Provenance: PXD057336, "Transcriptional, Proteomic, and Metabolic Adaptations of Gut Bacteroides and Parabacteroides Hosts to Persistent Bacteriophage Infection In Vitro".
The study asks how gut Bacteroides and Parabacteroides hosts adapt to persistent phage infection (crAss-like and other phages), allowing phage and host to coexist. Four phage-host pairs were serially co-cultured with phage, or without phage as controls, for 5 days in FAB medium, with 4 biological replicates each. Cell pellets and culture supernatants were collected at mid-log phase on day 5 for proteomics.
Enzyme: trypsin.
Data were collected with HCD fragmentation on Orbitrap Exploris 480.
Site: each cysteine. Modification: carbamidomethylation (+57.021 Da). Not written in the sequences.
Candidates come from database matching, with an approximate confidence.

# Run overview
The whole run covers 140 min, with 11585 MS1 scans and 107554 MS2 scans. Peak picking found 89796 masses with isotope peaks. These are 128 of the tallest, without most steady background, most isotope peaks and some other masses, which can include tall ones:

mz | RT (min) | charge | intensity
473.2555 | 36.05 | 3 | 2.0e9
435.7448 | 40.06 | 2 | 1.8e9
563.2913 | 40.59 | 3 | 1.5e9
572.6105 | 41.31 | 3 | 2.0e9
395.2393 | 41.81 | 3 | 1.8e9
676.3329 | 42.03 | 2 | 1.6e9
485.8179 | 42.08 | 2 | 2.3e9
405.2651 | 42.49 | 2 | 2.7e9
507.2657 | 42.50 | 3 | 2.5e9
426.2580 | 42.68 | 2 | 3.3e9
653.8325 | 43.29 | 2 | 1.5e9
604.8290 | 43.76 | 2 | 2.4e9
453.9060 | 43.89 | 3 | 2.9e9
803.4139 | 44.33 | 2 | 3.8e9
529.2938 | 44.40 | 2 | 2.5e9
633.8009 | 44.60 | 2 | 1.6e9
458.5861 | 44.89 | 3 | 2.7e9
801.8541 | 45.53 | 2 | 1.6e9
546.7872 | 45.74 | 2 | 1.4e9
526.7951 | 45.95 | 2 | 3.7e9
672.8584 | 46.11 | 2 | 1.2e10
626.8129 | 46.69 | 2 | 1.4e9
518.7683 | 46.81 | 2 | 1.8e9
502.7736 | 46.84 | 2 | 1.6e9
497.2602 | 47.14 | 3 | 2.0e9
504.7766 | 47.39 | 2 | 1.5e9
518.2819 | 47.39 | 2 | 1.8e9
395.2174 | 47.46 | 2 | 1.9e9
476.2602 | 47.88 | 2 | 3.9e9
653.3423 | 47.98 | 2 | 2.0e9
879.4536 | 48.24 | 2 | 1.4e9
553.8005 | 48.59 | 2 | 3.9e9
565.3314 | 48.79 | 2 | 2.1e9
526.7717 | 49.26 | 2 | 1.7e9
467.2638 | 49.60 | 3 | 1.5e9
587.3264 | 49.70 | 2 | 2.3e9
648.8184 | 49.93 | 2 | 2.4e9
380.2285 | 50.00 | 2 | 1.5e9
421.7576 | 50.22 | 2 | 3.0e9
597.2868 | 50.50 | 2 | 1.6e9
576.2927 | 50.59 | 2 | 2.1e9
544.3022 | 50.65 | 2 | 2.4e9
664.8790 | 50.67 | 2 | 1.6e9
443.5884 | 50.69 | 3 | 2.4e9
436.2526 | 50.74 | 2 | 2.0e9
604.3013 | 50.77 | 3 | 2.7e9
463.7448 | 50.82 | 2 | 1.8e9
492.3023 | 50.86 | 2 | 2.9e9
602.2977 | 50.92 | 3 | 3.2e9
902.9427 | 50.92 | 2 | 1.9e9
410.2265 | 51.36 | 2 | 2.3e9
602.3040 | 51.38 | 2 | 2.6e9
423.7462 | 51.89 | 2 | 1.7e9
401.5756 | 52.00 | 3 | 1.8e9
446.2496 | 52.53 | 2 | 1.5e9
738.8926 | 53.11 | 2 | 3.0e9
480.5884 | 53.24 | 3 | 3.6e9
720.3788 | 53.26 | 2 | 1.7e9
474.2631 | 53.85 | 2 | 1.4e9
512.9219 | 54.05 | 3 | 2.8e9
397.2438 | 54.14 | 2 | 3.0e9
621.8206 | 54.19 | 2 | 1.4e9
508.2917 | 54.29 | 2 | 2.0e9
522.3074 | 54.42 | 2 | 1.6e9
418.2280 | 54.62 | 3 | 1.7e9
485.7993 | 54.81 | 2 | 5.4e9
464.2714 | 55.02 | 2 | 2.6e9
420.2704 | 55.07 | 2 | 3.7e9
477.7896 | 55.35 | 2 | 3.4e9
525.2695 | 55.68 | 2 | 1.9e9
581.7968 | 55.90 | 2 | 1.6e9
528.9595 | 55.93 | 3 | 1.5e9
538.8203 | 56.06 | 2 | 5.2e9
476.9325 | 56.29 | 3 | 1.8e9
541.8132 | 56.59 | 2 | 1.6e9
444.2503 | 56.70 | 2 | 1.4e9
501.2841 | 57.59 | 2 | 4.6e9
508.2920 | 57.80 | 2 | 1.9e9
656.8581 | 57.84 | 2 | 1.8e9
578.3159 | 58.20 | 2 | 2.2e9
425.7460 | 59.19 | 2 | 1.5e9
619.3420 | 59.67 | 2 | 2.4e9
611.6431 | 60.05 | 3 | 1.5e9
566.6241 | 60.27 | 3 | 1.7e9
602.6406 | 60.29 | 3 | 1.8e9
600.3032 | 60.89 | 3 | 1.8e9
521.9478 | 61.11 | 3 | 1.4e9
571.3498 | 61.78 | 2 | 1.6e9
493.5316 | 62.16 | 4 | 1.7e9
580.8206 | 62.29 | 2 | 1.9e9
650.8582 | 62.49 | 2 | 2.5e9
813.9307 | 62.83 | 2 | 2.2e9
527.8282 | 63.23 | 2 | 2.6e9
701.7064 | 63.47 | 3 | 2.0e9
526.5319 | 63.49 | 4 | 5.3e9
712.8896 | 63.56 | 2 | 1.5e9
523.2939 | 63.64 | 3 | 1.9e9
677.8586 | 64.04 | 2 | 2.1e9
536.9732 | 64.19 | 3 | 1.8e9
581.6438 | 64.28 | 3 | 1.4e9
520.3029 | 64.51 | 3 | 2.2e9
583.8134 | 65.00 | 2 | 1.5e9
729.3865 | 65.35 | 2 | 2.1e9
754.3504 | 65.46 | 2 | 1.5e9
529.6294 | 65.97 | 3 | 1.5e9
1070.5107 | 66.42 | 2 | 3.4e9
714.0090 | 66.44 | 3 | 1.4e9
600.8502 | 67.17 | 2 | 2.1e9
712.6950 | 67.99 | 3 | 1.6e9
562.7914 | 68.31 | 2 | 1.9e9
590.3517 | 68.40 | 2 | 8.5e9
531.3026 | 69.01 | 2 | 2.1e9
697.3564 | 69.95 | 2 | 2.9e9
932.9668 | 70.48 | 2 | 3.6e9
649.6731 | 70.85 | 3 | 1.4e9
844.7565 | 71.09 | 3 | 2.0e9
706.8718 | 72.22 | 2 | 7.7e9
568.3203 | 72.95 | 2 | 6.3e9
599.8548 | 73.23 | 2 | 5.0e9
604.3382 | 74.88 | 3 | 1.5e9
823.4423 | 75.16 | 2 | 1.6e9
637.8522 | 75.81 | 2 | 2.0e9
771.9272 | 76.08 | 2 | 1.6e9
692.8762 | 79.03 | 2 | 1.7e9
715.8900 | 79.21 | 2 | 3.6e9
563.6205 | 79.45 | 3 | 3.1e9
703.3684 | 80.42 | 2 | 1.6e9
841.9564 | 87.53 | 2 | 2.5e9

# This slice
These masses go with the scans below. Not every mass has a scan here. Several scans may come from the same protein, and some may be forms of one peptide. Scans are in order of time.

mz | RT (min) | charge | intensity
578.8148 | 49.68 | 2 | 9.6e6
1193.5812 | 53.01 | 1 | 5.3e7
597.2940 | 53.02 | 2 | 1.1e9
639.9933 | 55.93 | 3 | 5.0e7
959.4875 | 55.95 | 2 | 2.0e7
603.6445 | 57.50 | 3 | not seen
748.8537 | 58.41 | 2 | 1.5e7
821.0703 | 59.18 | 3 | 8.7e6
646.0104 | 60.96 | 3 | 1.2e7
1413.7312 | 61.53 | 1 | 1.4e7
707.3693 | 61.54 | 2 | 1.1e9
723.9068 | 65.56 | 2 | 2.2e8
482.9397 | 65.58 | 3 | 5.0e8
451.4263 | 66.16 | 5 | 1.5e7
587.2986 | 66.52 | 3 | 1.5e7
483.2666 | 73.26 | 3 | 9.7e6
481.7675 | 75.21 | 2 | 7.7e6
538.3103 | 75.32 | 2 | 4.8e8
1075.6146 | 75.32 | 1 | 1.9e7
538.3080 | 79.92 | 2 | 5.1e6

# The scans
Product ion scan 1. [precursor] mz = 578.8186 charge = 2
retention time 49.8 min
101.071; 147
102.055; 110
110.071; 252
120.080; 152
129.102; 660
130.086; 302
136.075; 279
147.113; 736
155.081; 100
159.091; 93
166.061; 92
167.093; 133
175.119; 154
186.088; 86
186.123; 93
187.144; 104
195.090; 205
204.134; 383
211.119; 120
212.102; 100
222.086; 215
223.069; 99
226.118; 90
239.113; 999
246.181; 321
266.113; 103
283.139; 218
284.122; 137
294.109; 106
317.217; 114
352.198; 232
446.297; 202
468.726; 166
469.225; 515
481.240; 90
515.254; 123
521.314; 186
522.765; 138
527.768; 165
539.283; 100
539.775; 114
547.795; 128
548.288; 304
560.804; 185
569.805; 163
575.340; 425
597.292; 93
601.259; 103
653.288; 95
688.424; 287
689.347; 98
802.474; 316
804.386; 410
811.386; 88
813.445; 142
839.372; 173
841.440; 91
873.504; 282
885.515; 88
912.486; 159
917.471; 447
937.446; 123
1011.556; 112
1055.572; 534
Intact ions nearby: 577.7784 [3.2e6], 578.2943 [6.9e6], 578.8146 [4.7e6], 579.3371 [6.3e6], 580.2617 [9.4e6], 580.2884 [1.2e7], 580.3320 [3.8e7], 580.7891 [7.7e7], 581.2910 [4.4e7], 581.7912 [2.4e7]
Peptide call: TQ(-17.03)AANIETVVK (prob. 0.30)
Marked peaks:
mz,ion
102.06,Imm-E
129.10,y1-H2O+
130.09,y1-NH3+
147.11,y1+
246.18,y2+
266.11,b3-H2O+
284.12,b3+
446.30,y4+
569.81,p-H2O++
575.34,y5+
688.42,y6+
802.47,y7+
873.50,y8+
1055.57,y10+

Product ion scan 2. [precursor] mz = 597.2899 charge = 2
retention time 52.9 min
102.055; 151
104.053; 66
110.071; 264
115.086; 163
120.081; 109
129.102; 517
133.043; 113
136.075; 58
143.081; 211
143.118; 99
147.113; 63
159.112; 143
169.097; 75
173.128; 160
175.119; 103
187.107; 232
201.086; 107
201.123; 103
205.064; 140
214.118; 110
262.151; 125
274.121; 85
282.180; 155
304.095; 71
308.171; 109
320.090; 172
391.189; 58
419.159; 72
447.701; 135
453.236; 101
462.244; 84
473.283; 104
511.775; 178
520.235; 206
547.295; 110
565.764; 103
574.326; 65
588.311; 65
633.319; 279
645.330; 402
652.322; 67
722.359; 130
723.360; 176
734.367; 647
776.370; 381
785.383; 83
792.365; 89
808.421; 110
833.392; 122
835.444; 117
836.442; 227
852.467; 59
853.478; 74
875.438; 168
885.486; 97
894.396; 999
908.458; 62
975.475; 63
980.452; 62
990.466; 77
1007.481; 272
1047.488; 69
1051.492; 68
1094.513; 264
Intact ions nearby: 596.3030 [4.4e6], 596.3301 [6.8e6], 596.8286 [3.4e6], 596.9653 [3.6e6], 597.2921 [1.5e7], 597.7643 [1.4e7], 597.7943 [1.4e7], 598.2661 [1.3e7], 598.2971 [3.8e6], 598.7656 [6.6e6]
Peptide call: VSICTIEESR (prob. 0.90)
Marked peaks:
mz,ion
102.06,Imm-E
133.04,Imm-C(cam)
159.11,a2+
169.10,b2-H2O+
175.12,y1+
187.11,b2+
262.15,y2+
282.18,b3-H2O+
391.19,y3+
447.70,y7++
520.24,y4+
633.32,y5+
734.37,y6+
785.38,b7-H2O+
894.40,y7+
1007.48,y8+
1094.51,y9+
Probable co-eluting peptide: M(+15.99)GDVMGDLQGR/2 at m/z 597.76, with b2+ 205.06, b3+ 320.09, b4+ 419.16, y4+ 473.28, y5+ 588.31, y6+ 645.33, y7+ 776.37, y8+ 875.44, y9+ 990.47, y10+ 1047.49

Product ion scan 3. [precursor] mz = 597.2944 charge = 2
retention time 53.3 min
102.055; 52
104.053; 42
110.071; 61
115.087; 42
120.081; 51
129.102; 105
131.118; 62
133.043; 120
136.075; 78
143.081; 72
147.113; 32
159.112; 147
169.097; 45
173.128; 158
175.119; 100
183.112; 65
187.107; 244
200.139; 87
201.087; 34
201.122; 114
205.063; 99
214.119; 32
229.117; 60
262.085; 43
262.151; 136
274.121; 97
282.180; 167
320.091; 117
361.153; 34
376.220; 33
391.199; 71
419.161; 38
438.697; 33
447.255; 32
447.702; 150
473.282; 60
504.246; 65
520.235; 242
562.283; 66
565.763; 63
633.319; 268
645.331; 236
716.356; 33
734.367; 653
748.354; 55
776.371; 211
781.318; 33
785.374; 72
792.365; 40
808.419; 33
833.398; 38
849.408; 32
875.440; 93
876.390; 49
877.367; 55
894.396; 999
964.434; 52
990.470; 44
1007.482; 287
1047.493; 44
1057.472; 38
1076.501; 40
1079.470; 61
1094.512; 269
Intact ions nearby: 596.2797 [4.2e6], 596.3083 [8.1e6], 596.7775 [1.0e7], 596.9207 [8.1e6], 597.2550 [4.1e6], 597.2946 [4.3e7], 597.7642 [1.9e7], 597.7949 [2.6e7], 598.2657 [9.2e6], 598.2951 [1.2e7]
Same precursor as scan 2 and at about the same time. The peaks in common include that scan's y2+, y4+, y5+, y6+, y7+, y7++, y8+ and y9+.
Peptide call: VSICTIEESR (prob. 0.99)
Marked peaks:
mz,ion
102.06,Imm-E
133.04,Imm-C(cam)
159.11,a2+
169.10,b2-H2O+
173.13,internal SI-CO
175.12,y1+
183.11,internal SI-H2O
187.11,b2+
201.12,internal SI
262.09,internal CT
262.15,y2+
274.12,internal IC
282.18,b3-H2O+
361.15,internal SIC
438.70,y7-H2O++
447.70,y7++
504.25,y8++
520.24,y4+
633.32,y5+
716.36,y6-H2O+
734.37,y6+
876.39,y7-H2O+
877.37,y7-NH3+
894.40,y7+
1007.48,y8+
1076.50,y9-H2O+
1094.51,y9+
Probable co-eluting peptide: M(+15.99)GDVMGDLQGR/2 at m/z 597.76, with b2+ 205.06, b3+ 320.09, b4+ 419.16, y4+ 473.28, y6+ 645.33, y7+ 776.37, y8+ 875.44, y9+ 990.47, y10+ 1047.49

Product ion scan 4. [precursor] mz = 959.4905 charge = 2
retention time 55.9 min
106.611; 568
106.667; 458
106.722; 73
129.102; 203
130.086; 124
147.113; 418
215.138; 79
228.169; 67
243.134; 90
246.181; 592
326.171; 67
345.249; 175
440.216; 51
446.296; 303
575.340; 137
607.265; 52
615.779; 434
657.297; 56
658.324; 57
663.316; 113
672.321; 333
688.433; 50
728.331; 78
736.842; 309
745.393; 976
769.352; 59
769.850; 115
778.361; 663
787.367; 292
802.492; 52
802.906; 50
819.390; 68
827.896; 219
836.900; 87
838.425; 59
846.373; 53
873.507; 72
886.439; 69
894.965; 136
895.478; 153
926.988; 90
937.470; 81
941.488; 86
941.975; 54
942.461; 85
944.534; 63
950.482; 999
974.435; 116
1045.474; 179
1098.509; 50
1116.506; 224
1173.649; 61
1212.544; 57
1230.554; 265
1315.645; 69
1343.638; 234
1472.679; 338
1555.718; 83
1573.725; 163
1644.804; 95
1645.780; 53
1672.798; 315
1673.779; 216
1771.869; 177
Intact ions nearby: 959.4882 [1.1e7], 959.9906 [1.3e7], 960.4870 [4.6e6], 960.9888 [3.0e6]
Peptide call: ELADCRTQAANIETVVK (prob. 0.99)
Marked peaks:
mz,ion
129.10,y1-H2O+
130.09,y1-NH3+
147.11,y1+
215.14,a2+
228.17,y2-H2O+
243.13,b2+
246.18,y2+
345.25,y3+
446.30,y4+
575.34,y5+
607.27,b11-NH3++
615.78,b11++
663.32,b12-H2O++
672.32,b12++
728.33,b13-NH3++
736.84,b13++
745.39,y13++
778.36,b14-H2O++
787.37,b14++
802.91,y14++
827.90,b15-H2O++
836.90,b15++
838.43,y15++
846.37,b7+
873.51,y8+
886.44,b16++
894.97,y16++
944.53,y9+
950.48,p-H2O++
974.44,b8+
1045.47,b9+
1098.51,b10-H2O+
1116.51,b10+
1173.65,y11+
1212.54,b11-H2O+
1230.55,b11+
1315.65,a12+
1343.64,b12+
1472.68,b13+
1555.72,b14-H2O+
1573.73,b14+
1644.80,a15+
1672.80,b15+
1771.87,b16+

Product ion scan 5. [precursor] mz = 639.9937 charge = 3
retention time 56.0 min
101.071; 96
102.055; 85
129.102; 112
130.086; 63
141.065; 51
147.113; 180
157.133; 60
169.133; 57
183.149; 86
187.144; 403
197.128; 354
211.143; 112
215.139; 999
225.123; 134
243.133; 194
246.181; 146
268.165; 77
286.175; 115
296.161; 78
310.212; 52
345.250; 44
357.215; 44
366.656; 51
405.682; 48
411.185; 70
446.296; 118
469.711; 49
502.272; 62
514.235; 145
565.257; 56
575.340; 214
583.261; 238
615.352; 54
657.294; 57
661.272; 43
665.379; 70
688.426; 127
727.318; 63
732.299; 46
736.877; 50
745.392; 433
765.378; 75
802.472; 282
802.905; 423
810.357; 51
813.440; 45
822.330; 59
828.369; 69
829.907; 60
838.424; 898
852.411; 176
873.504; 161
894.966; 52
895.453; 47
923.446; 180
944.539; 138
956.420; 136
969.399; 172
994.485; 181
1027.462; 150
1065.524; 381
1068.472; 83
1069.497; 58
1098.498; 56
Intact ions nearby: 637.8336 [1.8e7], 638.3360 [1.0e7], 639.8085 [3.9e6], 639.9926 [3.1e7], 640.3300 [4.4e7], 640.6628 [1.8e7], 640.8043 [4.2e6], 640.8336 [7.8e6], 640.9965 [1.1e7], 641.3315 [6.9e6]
Same neutral mass as scan 4, at another charge and at about the same time. Shared peaks include scan 4's y4+, y5+, y8+, y9+, y13++, y14++, y15++ and y16++.
Peptide call: ELADCRTQAANIETVVK (prob. 0.99)
Marked peaks:
mz,ion
101.07,Imm-Q
102.06,a1+
129.10,y1-H2O+
130.09,y1-NH3+
147.11,y1+
215.14,a2+
225.12,b2-H2O+
243.13,b2+
246.18,y2+
286.18,a3+
296.16,b3-H2O+
345.25,y3+
411.19,b4-H2O+
446.30,y4+
514.24,b9-H2O++
575.34,y5+
665.38,y12++
688.43,y6+
727.32,b6-H2O+
736.88,y13-NH3++
745.39,y13++
802.47,y7+
802.91,y14++
828.37,b7-H2O+
829.91,y15-NH3++
838.42,y15++
873.50,y8+
894.97,y16++
944.54,y9+
956.42,b8-H2O+
1027.46,b9-H2O+
1098.50,b10-H2O+
Probable co-eluting peptide: TLAAASSLGMTEK/2 at m/z 640.33, with b4+ 357.22, y7+ 765.38, y8+ 852.41, y9+ 923.45, y10+ 994.49, y11+ 1065.52

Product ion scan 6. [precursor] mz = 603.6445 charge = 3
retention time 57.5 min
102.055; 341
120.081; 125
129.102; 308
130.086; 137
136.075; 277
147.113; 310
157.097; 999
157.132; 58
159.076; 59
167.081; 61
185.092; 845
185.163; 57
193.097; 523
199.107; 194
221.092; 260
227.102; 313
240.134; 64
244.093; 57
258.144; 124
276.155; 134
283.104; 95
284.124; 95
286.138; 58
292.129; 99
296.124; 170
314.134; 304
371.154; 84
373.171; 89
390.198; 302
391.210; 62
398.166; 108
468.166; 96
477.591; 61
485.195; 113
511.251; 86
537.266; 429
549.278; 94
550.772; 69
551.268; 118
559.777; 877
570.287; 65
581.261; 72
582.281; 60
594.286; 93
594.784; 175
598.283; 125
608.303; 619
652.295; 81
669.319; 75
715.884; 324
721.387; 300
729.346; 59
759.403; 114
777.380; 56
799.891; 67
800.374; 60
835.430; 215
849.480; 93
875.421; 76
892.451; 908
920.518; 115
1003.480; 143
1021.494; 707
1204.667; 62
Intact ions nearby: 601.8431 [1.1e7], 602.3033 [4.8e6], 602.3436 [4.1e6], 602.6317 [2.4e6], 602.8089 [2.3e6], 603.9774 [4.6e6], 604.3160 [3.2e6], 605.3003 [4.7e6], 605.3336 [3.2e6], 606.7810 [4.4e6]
Peptide call: GYASPEGNLAFNEKLAK (prob. 0.90)
Marked peaks:
mz,ion
102.06,Imm-E
120.08,Imm-F
129.10,y1-H2O+
130.09,y1-NH3+
136.08,Imm-Y
147.11,y1+
193.10,a2+
221.09,b2+
292.13,b3+
715.88,y13++
759.40,y14++
849.48,y7+
920.52,y8+
1204.67,y11+

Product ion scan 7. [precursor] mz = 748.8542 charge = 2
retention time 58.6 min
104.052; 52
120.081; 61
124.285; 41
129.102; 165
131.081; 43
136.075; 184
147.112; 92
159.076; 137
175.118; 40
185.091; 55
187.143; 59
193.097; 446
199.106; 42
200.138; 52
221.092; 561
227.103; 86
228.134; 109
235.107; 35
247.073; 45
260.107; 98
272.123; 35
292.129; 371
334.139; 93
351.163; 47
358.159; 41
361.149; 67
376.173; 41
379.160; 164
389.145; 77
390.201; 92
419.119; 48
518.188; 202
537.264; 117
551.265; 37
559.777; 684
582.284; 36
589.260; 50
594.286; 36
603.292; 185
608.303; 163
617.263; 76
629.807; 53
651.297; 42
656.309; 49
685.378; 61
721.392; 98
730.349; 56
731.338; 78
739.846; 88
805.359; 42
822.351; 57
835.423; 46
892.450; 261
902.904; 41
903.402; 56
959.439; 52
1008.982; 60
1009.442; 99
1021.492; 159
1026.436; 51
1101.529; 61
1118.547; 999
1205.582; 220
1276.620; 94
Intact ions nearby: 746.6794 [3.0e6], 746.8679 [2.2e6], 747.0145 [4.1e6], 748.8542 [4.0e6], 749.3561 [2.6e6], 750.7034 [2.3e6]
Relative to scan 6, this peptide measures about 312.22 Da lighter. Recurring here: that scan's b2+, b3+ and y1+. Moved by the same mass, divided by the ion's charge: scan 6's y7+ to 537.26 (y4+ here), y8+ to 608.30 (y5+ here), y11+ to 892.45 (y8+ here), y13++ to 559.78 (y10++ here), y14++ to 603.29 (y11++ here).
Peptide call: GYASPEGNLAFNEK (prob. 0.99)
Marked peaks:
mz,ion
120.08,Imm-F
129.10,y1-H2O+
131.08,internal AS-CO
136.08,Imm-Y
147.11,y1+
159.08,internal AS
185.09,internal SP
193.10,a2+
199.11,internal PE-CO
200.14,internal NL-CO
221.09,b2+
227.10,internal PE
228.13,internal NL
235.11,internal YA
292.13,b3+
351.16,a4+
361.15,b4-H2O+
379.16,b4+
390.20,y3+
537.26,y4+
551.27,y10-NH3++
559.78,y10++
582.28,internal PEGNLA
594.29,y11-H2O++
603.29,y11++
608.30,y5+
629.81,y12-H2O++
721.39,y6+
739.85,p-H2O++
835.42,y7+
892.45,y8+
1021.49,y9+
1101.53,y10-NH3+
1118.55,y10+
1205.58,y11+
1276.62,y12+

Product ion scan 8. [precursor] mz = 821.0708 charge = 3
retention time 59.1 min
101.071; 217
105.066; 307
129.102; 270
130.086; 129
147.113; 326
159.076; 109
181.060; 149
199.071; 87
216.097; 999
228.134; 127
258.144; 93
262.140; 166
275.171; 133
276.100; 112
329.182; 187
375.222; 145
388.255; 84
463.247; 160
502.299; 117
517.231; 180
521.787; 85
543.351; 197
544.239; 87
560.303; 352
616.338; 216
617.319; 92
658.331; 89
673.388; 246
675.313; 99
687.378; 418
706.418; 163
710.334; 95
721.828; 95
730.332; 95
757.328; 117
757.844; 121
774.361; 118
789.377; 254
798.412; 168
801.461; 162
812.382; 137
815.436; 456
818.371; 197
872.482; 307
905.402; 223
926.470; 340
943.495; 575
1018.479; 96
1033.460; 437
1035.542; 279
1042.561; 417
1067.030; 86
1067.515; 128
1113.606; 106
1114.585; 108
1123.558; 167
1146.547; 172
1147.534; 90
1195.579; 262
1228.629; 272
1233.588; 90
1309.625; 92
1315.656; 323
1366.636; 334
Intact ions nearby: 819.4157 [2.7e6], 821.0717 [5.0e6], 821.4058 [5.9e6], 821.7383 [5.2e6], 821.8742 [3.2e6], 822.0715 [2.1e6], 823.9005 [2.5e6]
Peptide call: SQLSDKDMQLSN(+0.98)AVQQANNLQK (prob. 0.95)
Marked peaks:
mz,ion
101.07,Imm-Q
129.10,y1-H2O+
130.09,y1-NH3+
147.11,y1+
199.07,b2-NH3+
216.10,b2+
228.13,internal VQ
258.14,y2-NH3+
275.17,y2+
329.18,b3+
388.26,y3+
502.30,y4+
517.23,b9++
521.79,y9++
616.34,y5+
658.33,y12++
687.38,y6+
757.33,b7-NH3+
774.36,b7+
798.41,y7-NH3+
815.44,y7+
905.40,b8+
926.47,y8-NH3+
943.50,y8+
1033.46,b9+
1042.56,y9+
1113.61,y10+
1123.56,y20++
1146.55,b10+
1228.63,y11+
1233.59,b11+
1315.66,y12+

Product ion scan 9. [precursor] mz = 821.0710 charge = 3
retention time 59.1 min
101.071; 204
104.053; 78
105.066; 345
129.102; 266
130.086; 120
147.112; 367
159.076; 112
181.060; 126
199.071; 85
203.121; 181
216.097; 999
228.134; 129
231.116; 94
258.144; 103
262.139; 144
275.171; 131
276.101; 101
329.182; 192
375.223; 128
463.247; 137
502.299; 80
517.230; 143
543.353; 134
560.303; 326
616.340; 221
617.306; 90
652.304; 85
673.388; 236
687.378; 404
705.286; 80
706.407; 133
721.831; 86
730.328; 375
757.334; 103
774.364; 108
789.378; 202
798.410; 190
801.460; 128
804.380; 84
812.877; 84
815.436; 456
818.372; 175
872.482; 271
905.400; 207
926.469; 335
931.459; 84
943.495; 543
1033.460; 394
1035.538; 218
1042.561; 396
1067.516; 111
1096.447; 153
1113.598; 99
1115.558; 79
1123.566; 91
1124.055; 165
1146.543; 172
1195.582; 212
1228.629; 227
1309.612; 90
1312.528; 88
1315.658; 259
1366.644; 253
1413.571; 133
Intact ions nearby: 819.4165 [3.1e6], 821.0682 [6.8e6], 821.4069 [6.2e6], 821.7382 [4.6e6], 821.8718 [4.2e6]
The same precursor as scan 8 and at about the same time. Recurring here: scan 8's y6+, y7+, y8+, y9+, y10+, y11+, y12+ and y20++.
Peptide call: SQLSDKDMQLSN(+0.98)AVQQANNLQK (prob. 0.99)
Marked peaks:
mz,ion
101.07,Imm-Q
104.05,Imm-M
129.10,y1-H2O+
130.09,y1-NH3+
147.11,y1+
199.07,b2-NH3+
216.10,b2+
228.13,internal VQ
258.14,y2-NH3+
275.17,y2+
329.18,b3+
502.30,y4+
517.23,b9++
616.34,y5+
687.38,y6+
757.33,b7-NH3+
774.36,b7+
798.41,y7-NH3+
815.44,y7+
905.40,b8+
926.47,y8-NH3+
943.50,y8+
1033.46,b9+
1042.56,y9+
1113.60,y10+
1123.57,y20++
1146.54,b10+
1228.63,y11+
1315.66,y12+

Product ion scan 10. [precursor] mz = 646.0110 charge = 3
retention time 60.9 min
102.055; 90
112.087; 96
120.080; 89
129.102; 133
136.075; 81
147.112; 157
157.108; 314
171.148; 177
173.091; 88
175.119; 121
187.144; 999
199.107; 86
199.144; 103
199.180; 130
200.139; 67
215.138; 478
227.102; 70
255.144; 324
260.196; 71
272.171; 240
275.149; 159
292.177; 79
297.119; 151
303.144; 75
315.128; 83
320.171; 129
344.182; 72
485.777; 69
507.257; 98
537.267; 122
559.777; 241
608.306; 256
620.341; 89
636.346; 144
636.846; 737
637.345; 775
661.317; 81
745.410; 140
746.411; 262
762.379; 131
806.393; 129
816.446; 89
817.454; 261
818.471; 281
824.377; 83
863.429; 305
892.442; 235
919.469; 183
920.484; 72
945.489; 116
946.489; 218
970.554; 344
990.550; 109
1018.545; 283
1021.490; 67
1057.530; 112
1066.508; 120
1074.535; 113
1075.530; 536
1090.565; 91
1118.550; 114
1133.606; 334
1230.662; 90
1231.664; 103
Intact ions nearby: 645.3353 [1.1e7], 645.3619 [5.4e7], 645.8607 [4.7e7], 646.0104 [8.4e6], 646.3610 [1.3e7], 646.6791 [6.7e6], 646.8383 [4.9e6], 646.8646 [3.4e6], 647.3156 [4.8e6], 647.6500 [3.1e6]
Relative to scan 7, this peptide measures about 439.32 Da heavier. Shared peaks include scan 7's y1+, y4+, y5+, y8+, y9+, y10+ and y10++. Shifted by that mass: that scan's b4+ to 818.47 (b8+ here).
Peptide call: VVIKGYASPEGNLAFNEK (prob. 0.90)
Marked peaks:
mz,ion
102.06,Imm-E
120.08,Imm-F
129.10,y1-H2O+
136.08,Imm-Y
147.11,y1+
171.15,a2+
199.14,b2+
537.27,y4+
559.78,y10++
608.31,y5+
818.47,b8+
892.44,y8+
1021.49,y9+
1118.55,y10+
Probable co-eluting peptide: TLEEAGAEVELK/2 at m/z 644.83, with b2+ 215.14, y2+ 260.20, b3+ 344.18, y7+ 745.41, y8+ 816.45, y9+ 945.49, y10+ 1074.54

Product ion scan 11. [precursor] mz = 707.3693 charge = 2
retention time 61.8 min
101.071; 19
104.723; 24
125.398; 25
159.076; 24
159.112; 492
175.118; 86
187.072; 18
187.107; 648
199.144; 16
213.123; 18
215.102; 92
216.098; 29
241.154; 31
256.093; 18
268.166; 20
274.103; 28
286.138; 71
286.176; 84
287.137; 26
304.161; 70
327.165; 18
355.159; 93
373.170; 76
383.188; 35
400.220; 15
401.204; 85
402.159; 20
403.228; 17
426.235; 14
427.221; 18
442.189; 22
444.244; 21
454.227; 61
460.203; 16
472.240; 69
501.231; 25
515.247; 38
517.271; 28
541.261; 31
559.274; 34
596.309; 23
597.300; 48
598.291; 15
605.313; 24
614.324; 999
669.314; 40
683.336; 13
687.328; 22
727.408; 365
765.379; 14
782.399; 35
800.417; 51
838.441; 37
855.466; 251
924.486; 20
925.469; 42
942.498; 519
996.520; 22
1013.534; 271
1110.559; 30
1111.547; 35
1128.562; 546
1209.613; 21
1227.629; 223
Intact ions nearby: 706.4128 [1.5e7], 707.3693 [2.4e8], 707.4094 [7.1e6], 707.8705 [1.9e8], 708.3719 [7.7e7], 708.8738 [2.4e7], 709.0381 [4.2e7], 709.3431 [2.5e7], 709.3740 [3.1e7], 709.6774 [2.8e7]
Peptide call: SVVDASQLPNVER (prob. 0.99)
Marked peaks:
mz,ion
101.07,Imm-Q
159.08,internal AS
159.11,a2+
175.12,y1+
187.07,internal DA
187.11,b2+
199.14,internal VV
215.10,internal VD
216.10,internal SQ
256.09,internal DAS-H2O
268.17,b3-H2O+
274.10,internal DAS
286.14,internal VDA
286.18,b3+
287.14,y2-NH3+
304.16,y2+
373.17,internal VDAS
383.19,b4-H2O+
400.22,internal ASQL
401.20,b4+
402.16,internal DASQ
403.23,y3+
426.24,internal SQLP
444.24,a5+
454.23,b5-H2O+
472.24,b5+
517.27,y4+
541.26,b6-H2O+
559.27,b6+
596.31,y5-H2O+
597.30,y5-NH3+
605.31,y11-H2O++
614.32,y5+
669.31,b7-H2O+
687.33,b7+
727.41,y6+
782.40,b8-H2O+
800.42,b8+
838.44,y7-NH3+
855.47,y7+
924.49,y8-H2O+
925.47,y8-NH3+
942.50,y8+
1013.53,y9+
1128.56,y10+
1209.61,y11-H2O+
1227.63,y11+

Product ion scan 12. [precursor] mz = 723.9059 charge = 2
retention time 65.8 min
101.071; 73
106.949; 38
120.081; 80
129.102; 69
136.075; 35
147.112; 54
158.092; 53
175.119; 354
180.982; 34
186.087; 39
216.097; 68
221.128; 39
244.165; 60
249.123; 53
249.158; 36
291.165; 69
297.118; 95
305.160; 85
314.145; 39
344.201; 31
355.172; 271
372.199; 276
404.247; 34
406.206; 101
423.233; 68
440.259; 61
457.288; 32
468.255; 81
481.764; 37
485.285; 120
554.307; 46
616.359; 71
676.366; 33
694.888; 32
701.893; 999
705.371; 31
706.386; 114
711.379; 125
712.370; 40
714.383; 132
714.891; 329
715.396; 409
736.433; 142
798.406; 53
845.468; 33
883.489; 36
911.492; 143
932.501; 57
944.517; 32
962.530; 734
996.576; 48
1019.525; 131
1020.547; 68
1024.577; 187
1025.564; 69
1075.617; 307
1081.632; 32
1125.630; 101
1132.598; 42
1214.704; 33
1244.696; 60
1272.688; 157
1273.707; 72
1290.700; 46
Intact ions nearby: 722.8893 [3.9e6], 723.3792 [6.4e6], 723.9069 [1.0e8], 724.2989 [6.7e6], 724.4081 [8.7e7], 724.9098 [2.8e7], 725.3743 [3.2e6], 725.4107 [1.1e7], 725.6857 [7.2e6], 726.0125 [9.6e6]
Peptide call: TNRIPESIITFR (prob. 0.99)
Marked peaks:
mz,ion
120.08,Imm-F
158.09,y1-NH3+
175.12,y1+
216.10,b2+
221.13,internal TF-CO
249.12,internal TF
305.16,y2-NH3+
344.20,a3+
355.17,b3-NH3+
372.20,b3+
406.21,y3-NH3+
423.23,y3+
457.29,a4+
468.26,b4-NH3+
481.76,y8++
485.29,b4+
554.31,b10-H2O++
616.36,y10++
711.38,b6+
714.89,p-H2O++
715.40,p-NH3++
736.43,y6+
798.41,b7+
911.49,b8+
944.52,y8-H2O+
962.53,y8+
996.58,a9+
1024.58,b9+
1075.62,y9+
1125.63,b10+
1214.70,y10-NH3+
1244.70,a11+
1272.69,b11+

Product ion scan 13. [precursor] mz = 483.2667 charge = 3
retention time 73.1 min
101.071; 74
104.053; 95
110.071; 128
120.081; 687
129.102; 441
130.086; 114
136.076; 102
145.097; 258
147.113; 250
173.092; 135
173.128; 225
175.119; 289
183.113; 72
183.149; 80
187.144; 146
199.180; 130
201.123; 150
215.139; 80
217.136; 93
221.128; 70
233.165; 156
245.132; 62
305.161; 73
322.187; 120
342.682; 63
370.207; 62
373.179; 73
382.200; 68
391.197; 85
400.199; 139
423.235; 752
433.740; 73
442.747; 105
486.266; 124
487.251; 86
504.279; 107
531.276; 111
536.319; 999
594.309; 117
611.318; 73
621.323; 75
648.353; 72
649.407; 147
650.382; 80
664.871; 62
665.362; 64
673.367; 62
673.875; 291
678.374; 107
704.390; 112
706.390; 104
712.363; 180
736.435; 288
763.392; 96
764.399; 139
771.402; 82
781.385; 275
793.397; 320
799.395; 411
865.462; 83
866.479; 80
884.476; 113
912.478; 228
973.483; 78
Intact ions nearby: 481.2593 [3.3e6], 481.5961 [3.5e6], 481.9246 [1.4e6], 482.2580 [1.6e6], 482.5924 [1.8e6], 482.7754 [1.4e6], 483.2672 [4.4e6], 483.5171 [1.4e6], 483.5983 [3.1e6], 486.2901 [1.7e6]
Compared with scan 12, the neutral mass is about 0.98 Da heavier. The peaks in common include that scan's y1+, y3+ and y6+. Moved by the same mass: that scan's b3+ to 373.18, b4+ to 486.27, b6+ to 712.36, b7+ to 799.40, b8+ to 912.48.
Peptide call: TN(+0.98)RIPESIITFR (prob. 0.98)
Marked peaks:
mz,ion
120.08,Imm-F
173.13,internal SI-CO
175.12,y1+
183.11,internal SI-H2O
187.14,internal IT-CO
201.12,internal SI
215.14,internal IT
305.16,y2-NH3+
322.19,y2+
373.18,b3+
391.20,b7-H2O++
400.20,b7++
423.24,y3+
486.27,b4+
504.28,b9-H2O++
536.32,y4+
649.41,y5+
664.87,y11-H2O++
665.36,y11-NH3++
673.88,y11++
712.36,b6+
736.44,y6+
771.40,a7+
781.39,b7-H2O+
799.40,b7+
912.48,b8+

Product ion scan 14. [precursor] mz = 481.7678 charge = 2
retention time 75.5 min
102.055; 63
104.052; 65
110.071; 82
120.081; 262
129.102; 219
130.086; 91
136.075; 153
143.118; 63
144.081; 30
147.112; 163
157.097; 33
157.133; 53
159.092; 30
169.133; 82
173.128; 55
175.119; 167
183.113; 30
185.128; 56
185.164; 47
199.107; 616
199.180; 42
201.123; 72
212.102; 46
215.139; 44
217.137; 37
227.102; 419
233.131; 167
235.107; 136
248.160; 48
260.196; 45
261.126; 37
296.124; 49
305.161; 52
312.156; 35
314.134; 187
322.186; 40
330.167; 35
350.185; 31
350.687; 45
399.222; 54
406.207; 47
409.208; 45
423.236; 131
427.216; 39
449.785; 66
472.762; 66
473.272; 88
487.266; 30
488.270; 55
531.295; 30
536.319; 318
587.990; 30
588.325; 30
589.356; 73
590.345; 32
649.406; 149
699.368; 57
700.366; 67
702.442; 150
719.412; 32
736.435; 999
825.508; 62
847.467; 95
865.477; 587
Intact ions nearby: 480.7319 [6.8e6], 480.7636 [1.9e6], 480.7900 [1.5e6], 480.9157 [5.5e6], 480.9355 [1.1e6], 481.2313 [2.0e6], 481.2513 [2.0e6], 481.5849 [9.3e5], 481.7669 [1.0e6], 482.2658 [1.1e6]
Against scan 12, the neutral mass is about 484.28 Da lighter. Recurring here: scan 12's y1+, y3+ and y6+. Moved by the same mass: that scan's b6+ to 227.10 (b2+ here), b7+ to 314.13 (b3+ here), b8+ to 427.22 (b4+ here).
Peptide call: PESIITFR (prob. 0.99)
Marked peaks:
mz,ion
102.06,Imm-E
120.08,Imm-F
173.13,internal SI-CO
175.12,y1+
183.11,internal SI-H2O
199.11,a2+
201.12,internal SI
215.14,internal IT
227.10,b2+
296.12,b3-H2O+
305.16,y2-NH3+
312.16,internal ESI-H2O
314.13,b3+
322.19,y2+
330.17,internal ESI
399.22,a4+
406.21,y3-NH3+
409.21,b4-H2O+
423.24,y3+
427.22,b4+
472.76,p-H2O++
536.32,y4+
649.41,y5+
719.41,y6-NH3+
736.44,y6+
847.47,y7-H2O+
865.48,y7+

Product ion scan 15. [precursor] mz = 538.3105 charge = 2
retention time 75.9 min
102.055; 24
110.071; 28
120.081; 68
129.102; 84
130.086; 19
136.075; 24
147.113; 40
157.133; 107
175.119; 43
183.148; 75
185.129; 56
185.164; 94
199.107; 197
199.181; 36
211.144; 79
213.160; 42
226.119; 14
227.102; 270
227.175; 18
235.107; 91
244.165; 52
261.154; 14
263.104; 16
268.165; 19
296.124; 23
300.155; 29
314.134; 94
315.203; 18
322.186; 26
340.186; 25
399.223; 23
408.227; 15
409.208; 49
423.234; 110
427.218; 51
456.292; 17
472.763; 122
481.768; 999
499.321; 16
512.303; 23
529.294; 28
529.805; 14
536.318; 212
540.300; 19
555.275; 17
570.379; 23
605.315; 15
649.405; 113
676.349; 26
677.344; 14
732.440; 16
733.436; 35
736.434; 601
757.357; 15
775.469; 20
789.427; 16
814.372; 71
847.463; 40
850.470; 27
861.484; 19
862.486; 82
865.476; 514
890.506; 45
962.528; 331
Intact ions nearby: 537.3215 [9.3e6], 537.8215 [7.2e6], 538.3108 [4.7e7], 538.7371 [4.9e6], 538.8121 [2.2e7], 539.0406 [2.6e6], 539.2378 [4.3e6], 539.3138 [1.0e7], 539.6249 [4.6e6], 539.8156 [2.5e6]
Compared with scan 14, the neutral mass is about 113.09 Da heavier. Recurring here: that scan's y1+, y2+, y3+, y4+, y5+, y6+ and y7+. Moved by the same mass: scan 14's b2+ to 340.19 (b3+ here), b3+ to 427.22 (b4+ here), b4+ to 540.30 (b5+ here).
Peptide call: IPESIITFR (prob. 0.99)
Marked peaks:
mz,ion
102.06,Imm-E
120.08,Imm-F
175.12,y1+
183.15,a2+
199.11,internal PE-CO
199.18,internal II-CO
211.14,b2+
227.10,internal PE
227.18,internal II
296.12,internal PES-H2O
314.13,internal PES
322.19,y2+
340.19,b3+
399.22,a4+
409.21,b4-H2O+
423.23,y3+
427.22,b4+
472.76,y8-H2O++
481.77,y8++
536.32,y4+
540.30,b5+
649.41,y5+
736.43,y6+
847.46,y7-H2O+
865.48,y7+
962.53,y8+

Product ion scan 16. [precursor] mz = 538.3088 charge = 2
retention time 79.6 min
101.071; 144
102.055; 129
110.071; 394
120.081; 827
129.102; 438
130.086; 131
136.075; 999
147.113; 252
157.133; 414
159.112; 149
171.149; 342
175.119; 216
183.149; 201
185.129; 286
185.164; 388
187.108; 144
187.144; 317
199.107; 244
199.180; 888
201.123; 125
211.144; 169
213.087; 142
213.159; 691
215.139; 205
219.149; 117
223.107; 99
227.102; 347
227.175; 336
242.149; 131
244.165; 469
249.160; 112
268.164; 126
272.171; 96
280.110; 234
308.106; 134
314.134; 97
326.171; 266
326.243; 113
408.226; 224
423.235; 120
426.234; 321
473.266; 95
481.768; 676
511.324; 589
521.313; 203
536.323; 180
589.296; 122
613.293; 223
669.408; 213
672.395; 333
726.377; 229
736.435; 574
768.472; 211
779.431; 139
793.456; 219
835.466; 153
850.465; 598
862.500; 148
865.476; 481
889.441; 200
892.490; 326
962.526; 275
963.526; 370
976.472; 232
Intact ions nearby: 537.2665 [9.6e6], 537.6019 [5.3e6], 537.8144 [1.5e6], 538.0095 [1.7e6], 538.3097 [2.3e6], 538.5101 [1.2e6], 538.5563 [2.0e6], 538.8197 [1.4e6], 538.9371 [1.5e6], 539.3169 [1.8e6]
The same precursor as scan 15, but 4 min later. The peaks in common include scan 15's b2+, y1+, y3+, y4+, y6+, y7+, y8+ and y8++.
Peptide call: IPESIITFR (prob. 0.99)
Marked peaks:
mz,ion
102.06,Imm-E
120.08,Imm-F
175.12,y1+
183.15,a2+
211.14,b2+
314.13,internal PES
423.24,y3+
481.77,y8++
536.32,y4+
736.44,y6+
865.48,y7+
962.53,y8+

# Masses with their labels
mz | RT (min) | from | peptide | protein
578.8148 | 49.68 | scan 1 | TQ(-17.03)AANIETVVK (only a guess) | OmpA family protein (A0A3E4KXJ6), if the peptide is right
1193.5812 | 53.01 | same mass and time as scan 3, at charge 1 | VSICTIEESR | OmpA family protein (A0A3E4KXJ6)
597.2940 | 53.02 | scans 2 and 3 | VSICTIEESR | OmpA family protein (A0A3E4KXJ6)
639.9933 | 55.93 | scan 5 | ELADCRTQAANIETVVK | OmpA family protein (A0A3E4KXJ6)
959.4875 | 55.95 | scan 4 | ELADCRTQAANIETVVK | OmpA family protein (A0A3E4KXJ6)
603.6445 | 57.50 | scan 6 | GYASPEGNLAFNEKLAK | OmpA family protein (A0A3E4KXJ6)
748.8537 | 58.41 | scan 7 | GYASPEGNLAFNEK | OmpA family protein (A0A3E4KXJ6)
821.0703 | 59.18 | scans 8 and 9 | SQLSDKDMQLSN(+0.98)AVQQANNLQK | OmpA family protein (A0A3E4KXJ6)
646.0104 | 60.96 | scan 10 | VVIKGYASPEGNLAFNEK | OmpA family protein (A0A3E4KXJ6)
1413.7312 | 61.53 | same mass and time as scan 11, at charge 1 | SVVDASQLPNVER | OmpA family protein (A0A3E4KXJ6)
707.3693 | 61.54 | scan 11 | SVVDASQLPNVER | OmpA family protein (A0A3E4KXJ6)
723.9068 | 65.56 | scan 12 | TNRIPESIITFR | OmpA family protein (A0A3E4KXJ6)
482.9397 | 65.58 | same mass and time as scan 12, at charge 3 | TNRIPESIITFR | OmpA family protein (A0A3E4KXJ6)
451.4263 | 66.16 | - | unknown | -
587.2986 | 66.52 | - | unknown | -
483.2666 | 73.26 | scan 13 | TN(+0.98)RIPESIITFR | OmpA family protein (A0A3E4KXJ6)
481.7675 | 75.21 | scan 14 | PESIITFR | OmpA family protein (A0A3E4KXJ6)
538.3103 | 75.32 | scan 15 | IPESIITFR | OmpA family protein (A0A3E4KXJ6)
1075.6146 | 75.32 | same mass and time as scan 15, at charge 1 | IPESIITFR | OmpA family protein (A0A3E4KXJ6)
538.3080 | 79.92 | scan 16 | IPESIITFR | OmpA family protein (A0A3E4KXJ6)

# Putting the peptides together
- Scans 2, 3, 4, 5, 6, 7, 8, 9, 10, 11, 12, 13, 14, 15 and 16: 10 peptides of OmpA family protein (DWX27_03690, A0A3E4KXJ6, Bacteroides intestinalis). These scans cover residues 232-282, 286-298, 311-331 and 371-380 of its 380 residues. Scan 1 may belong here too.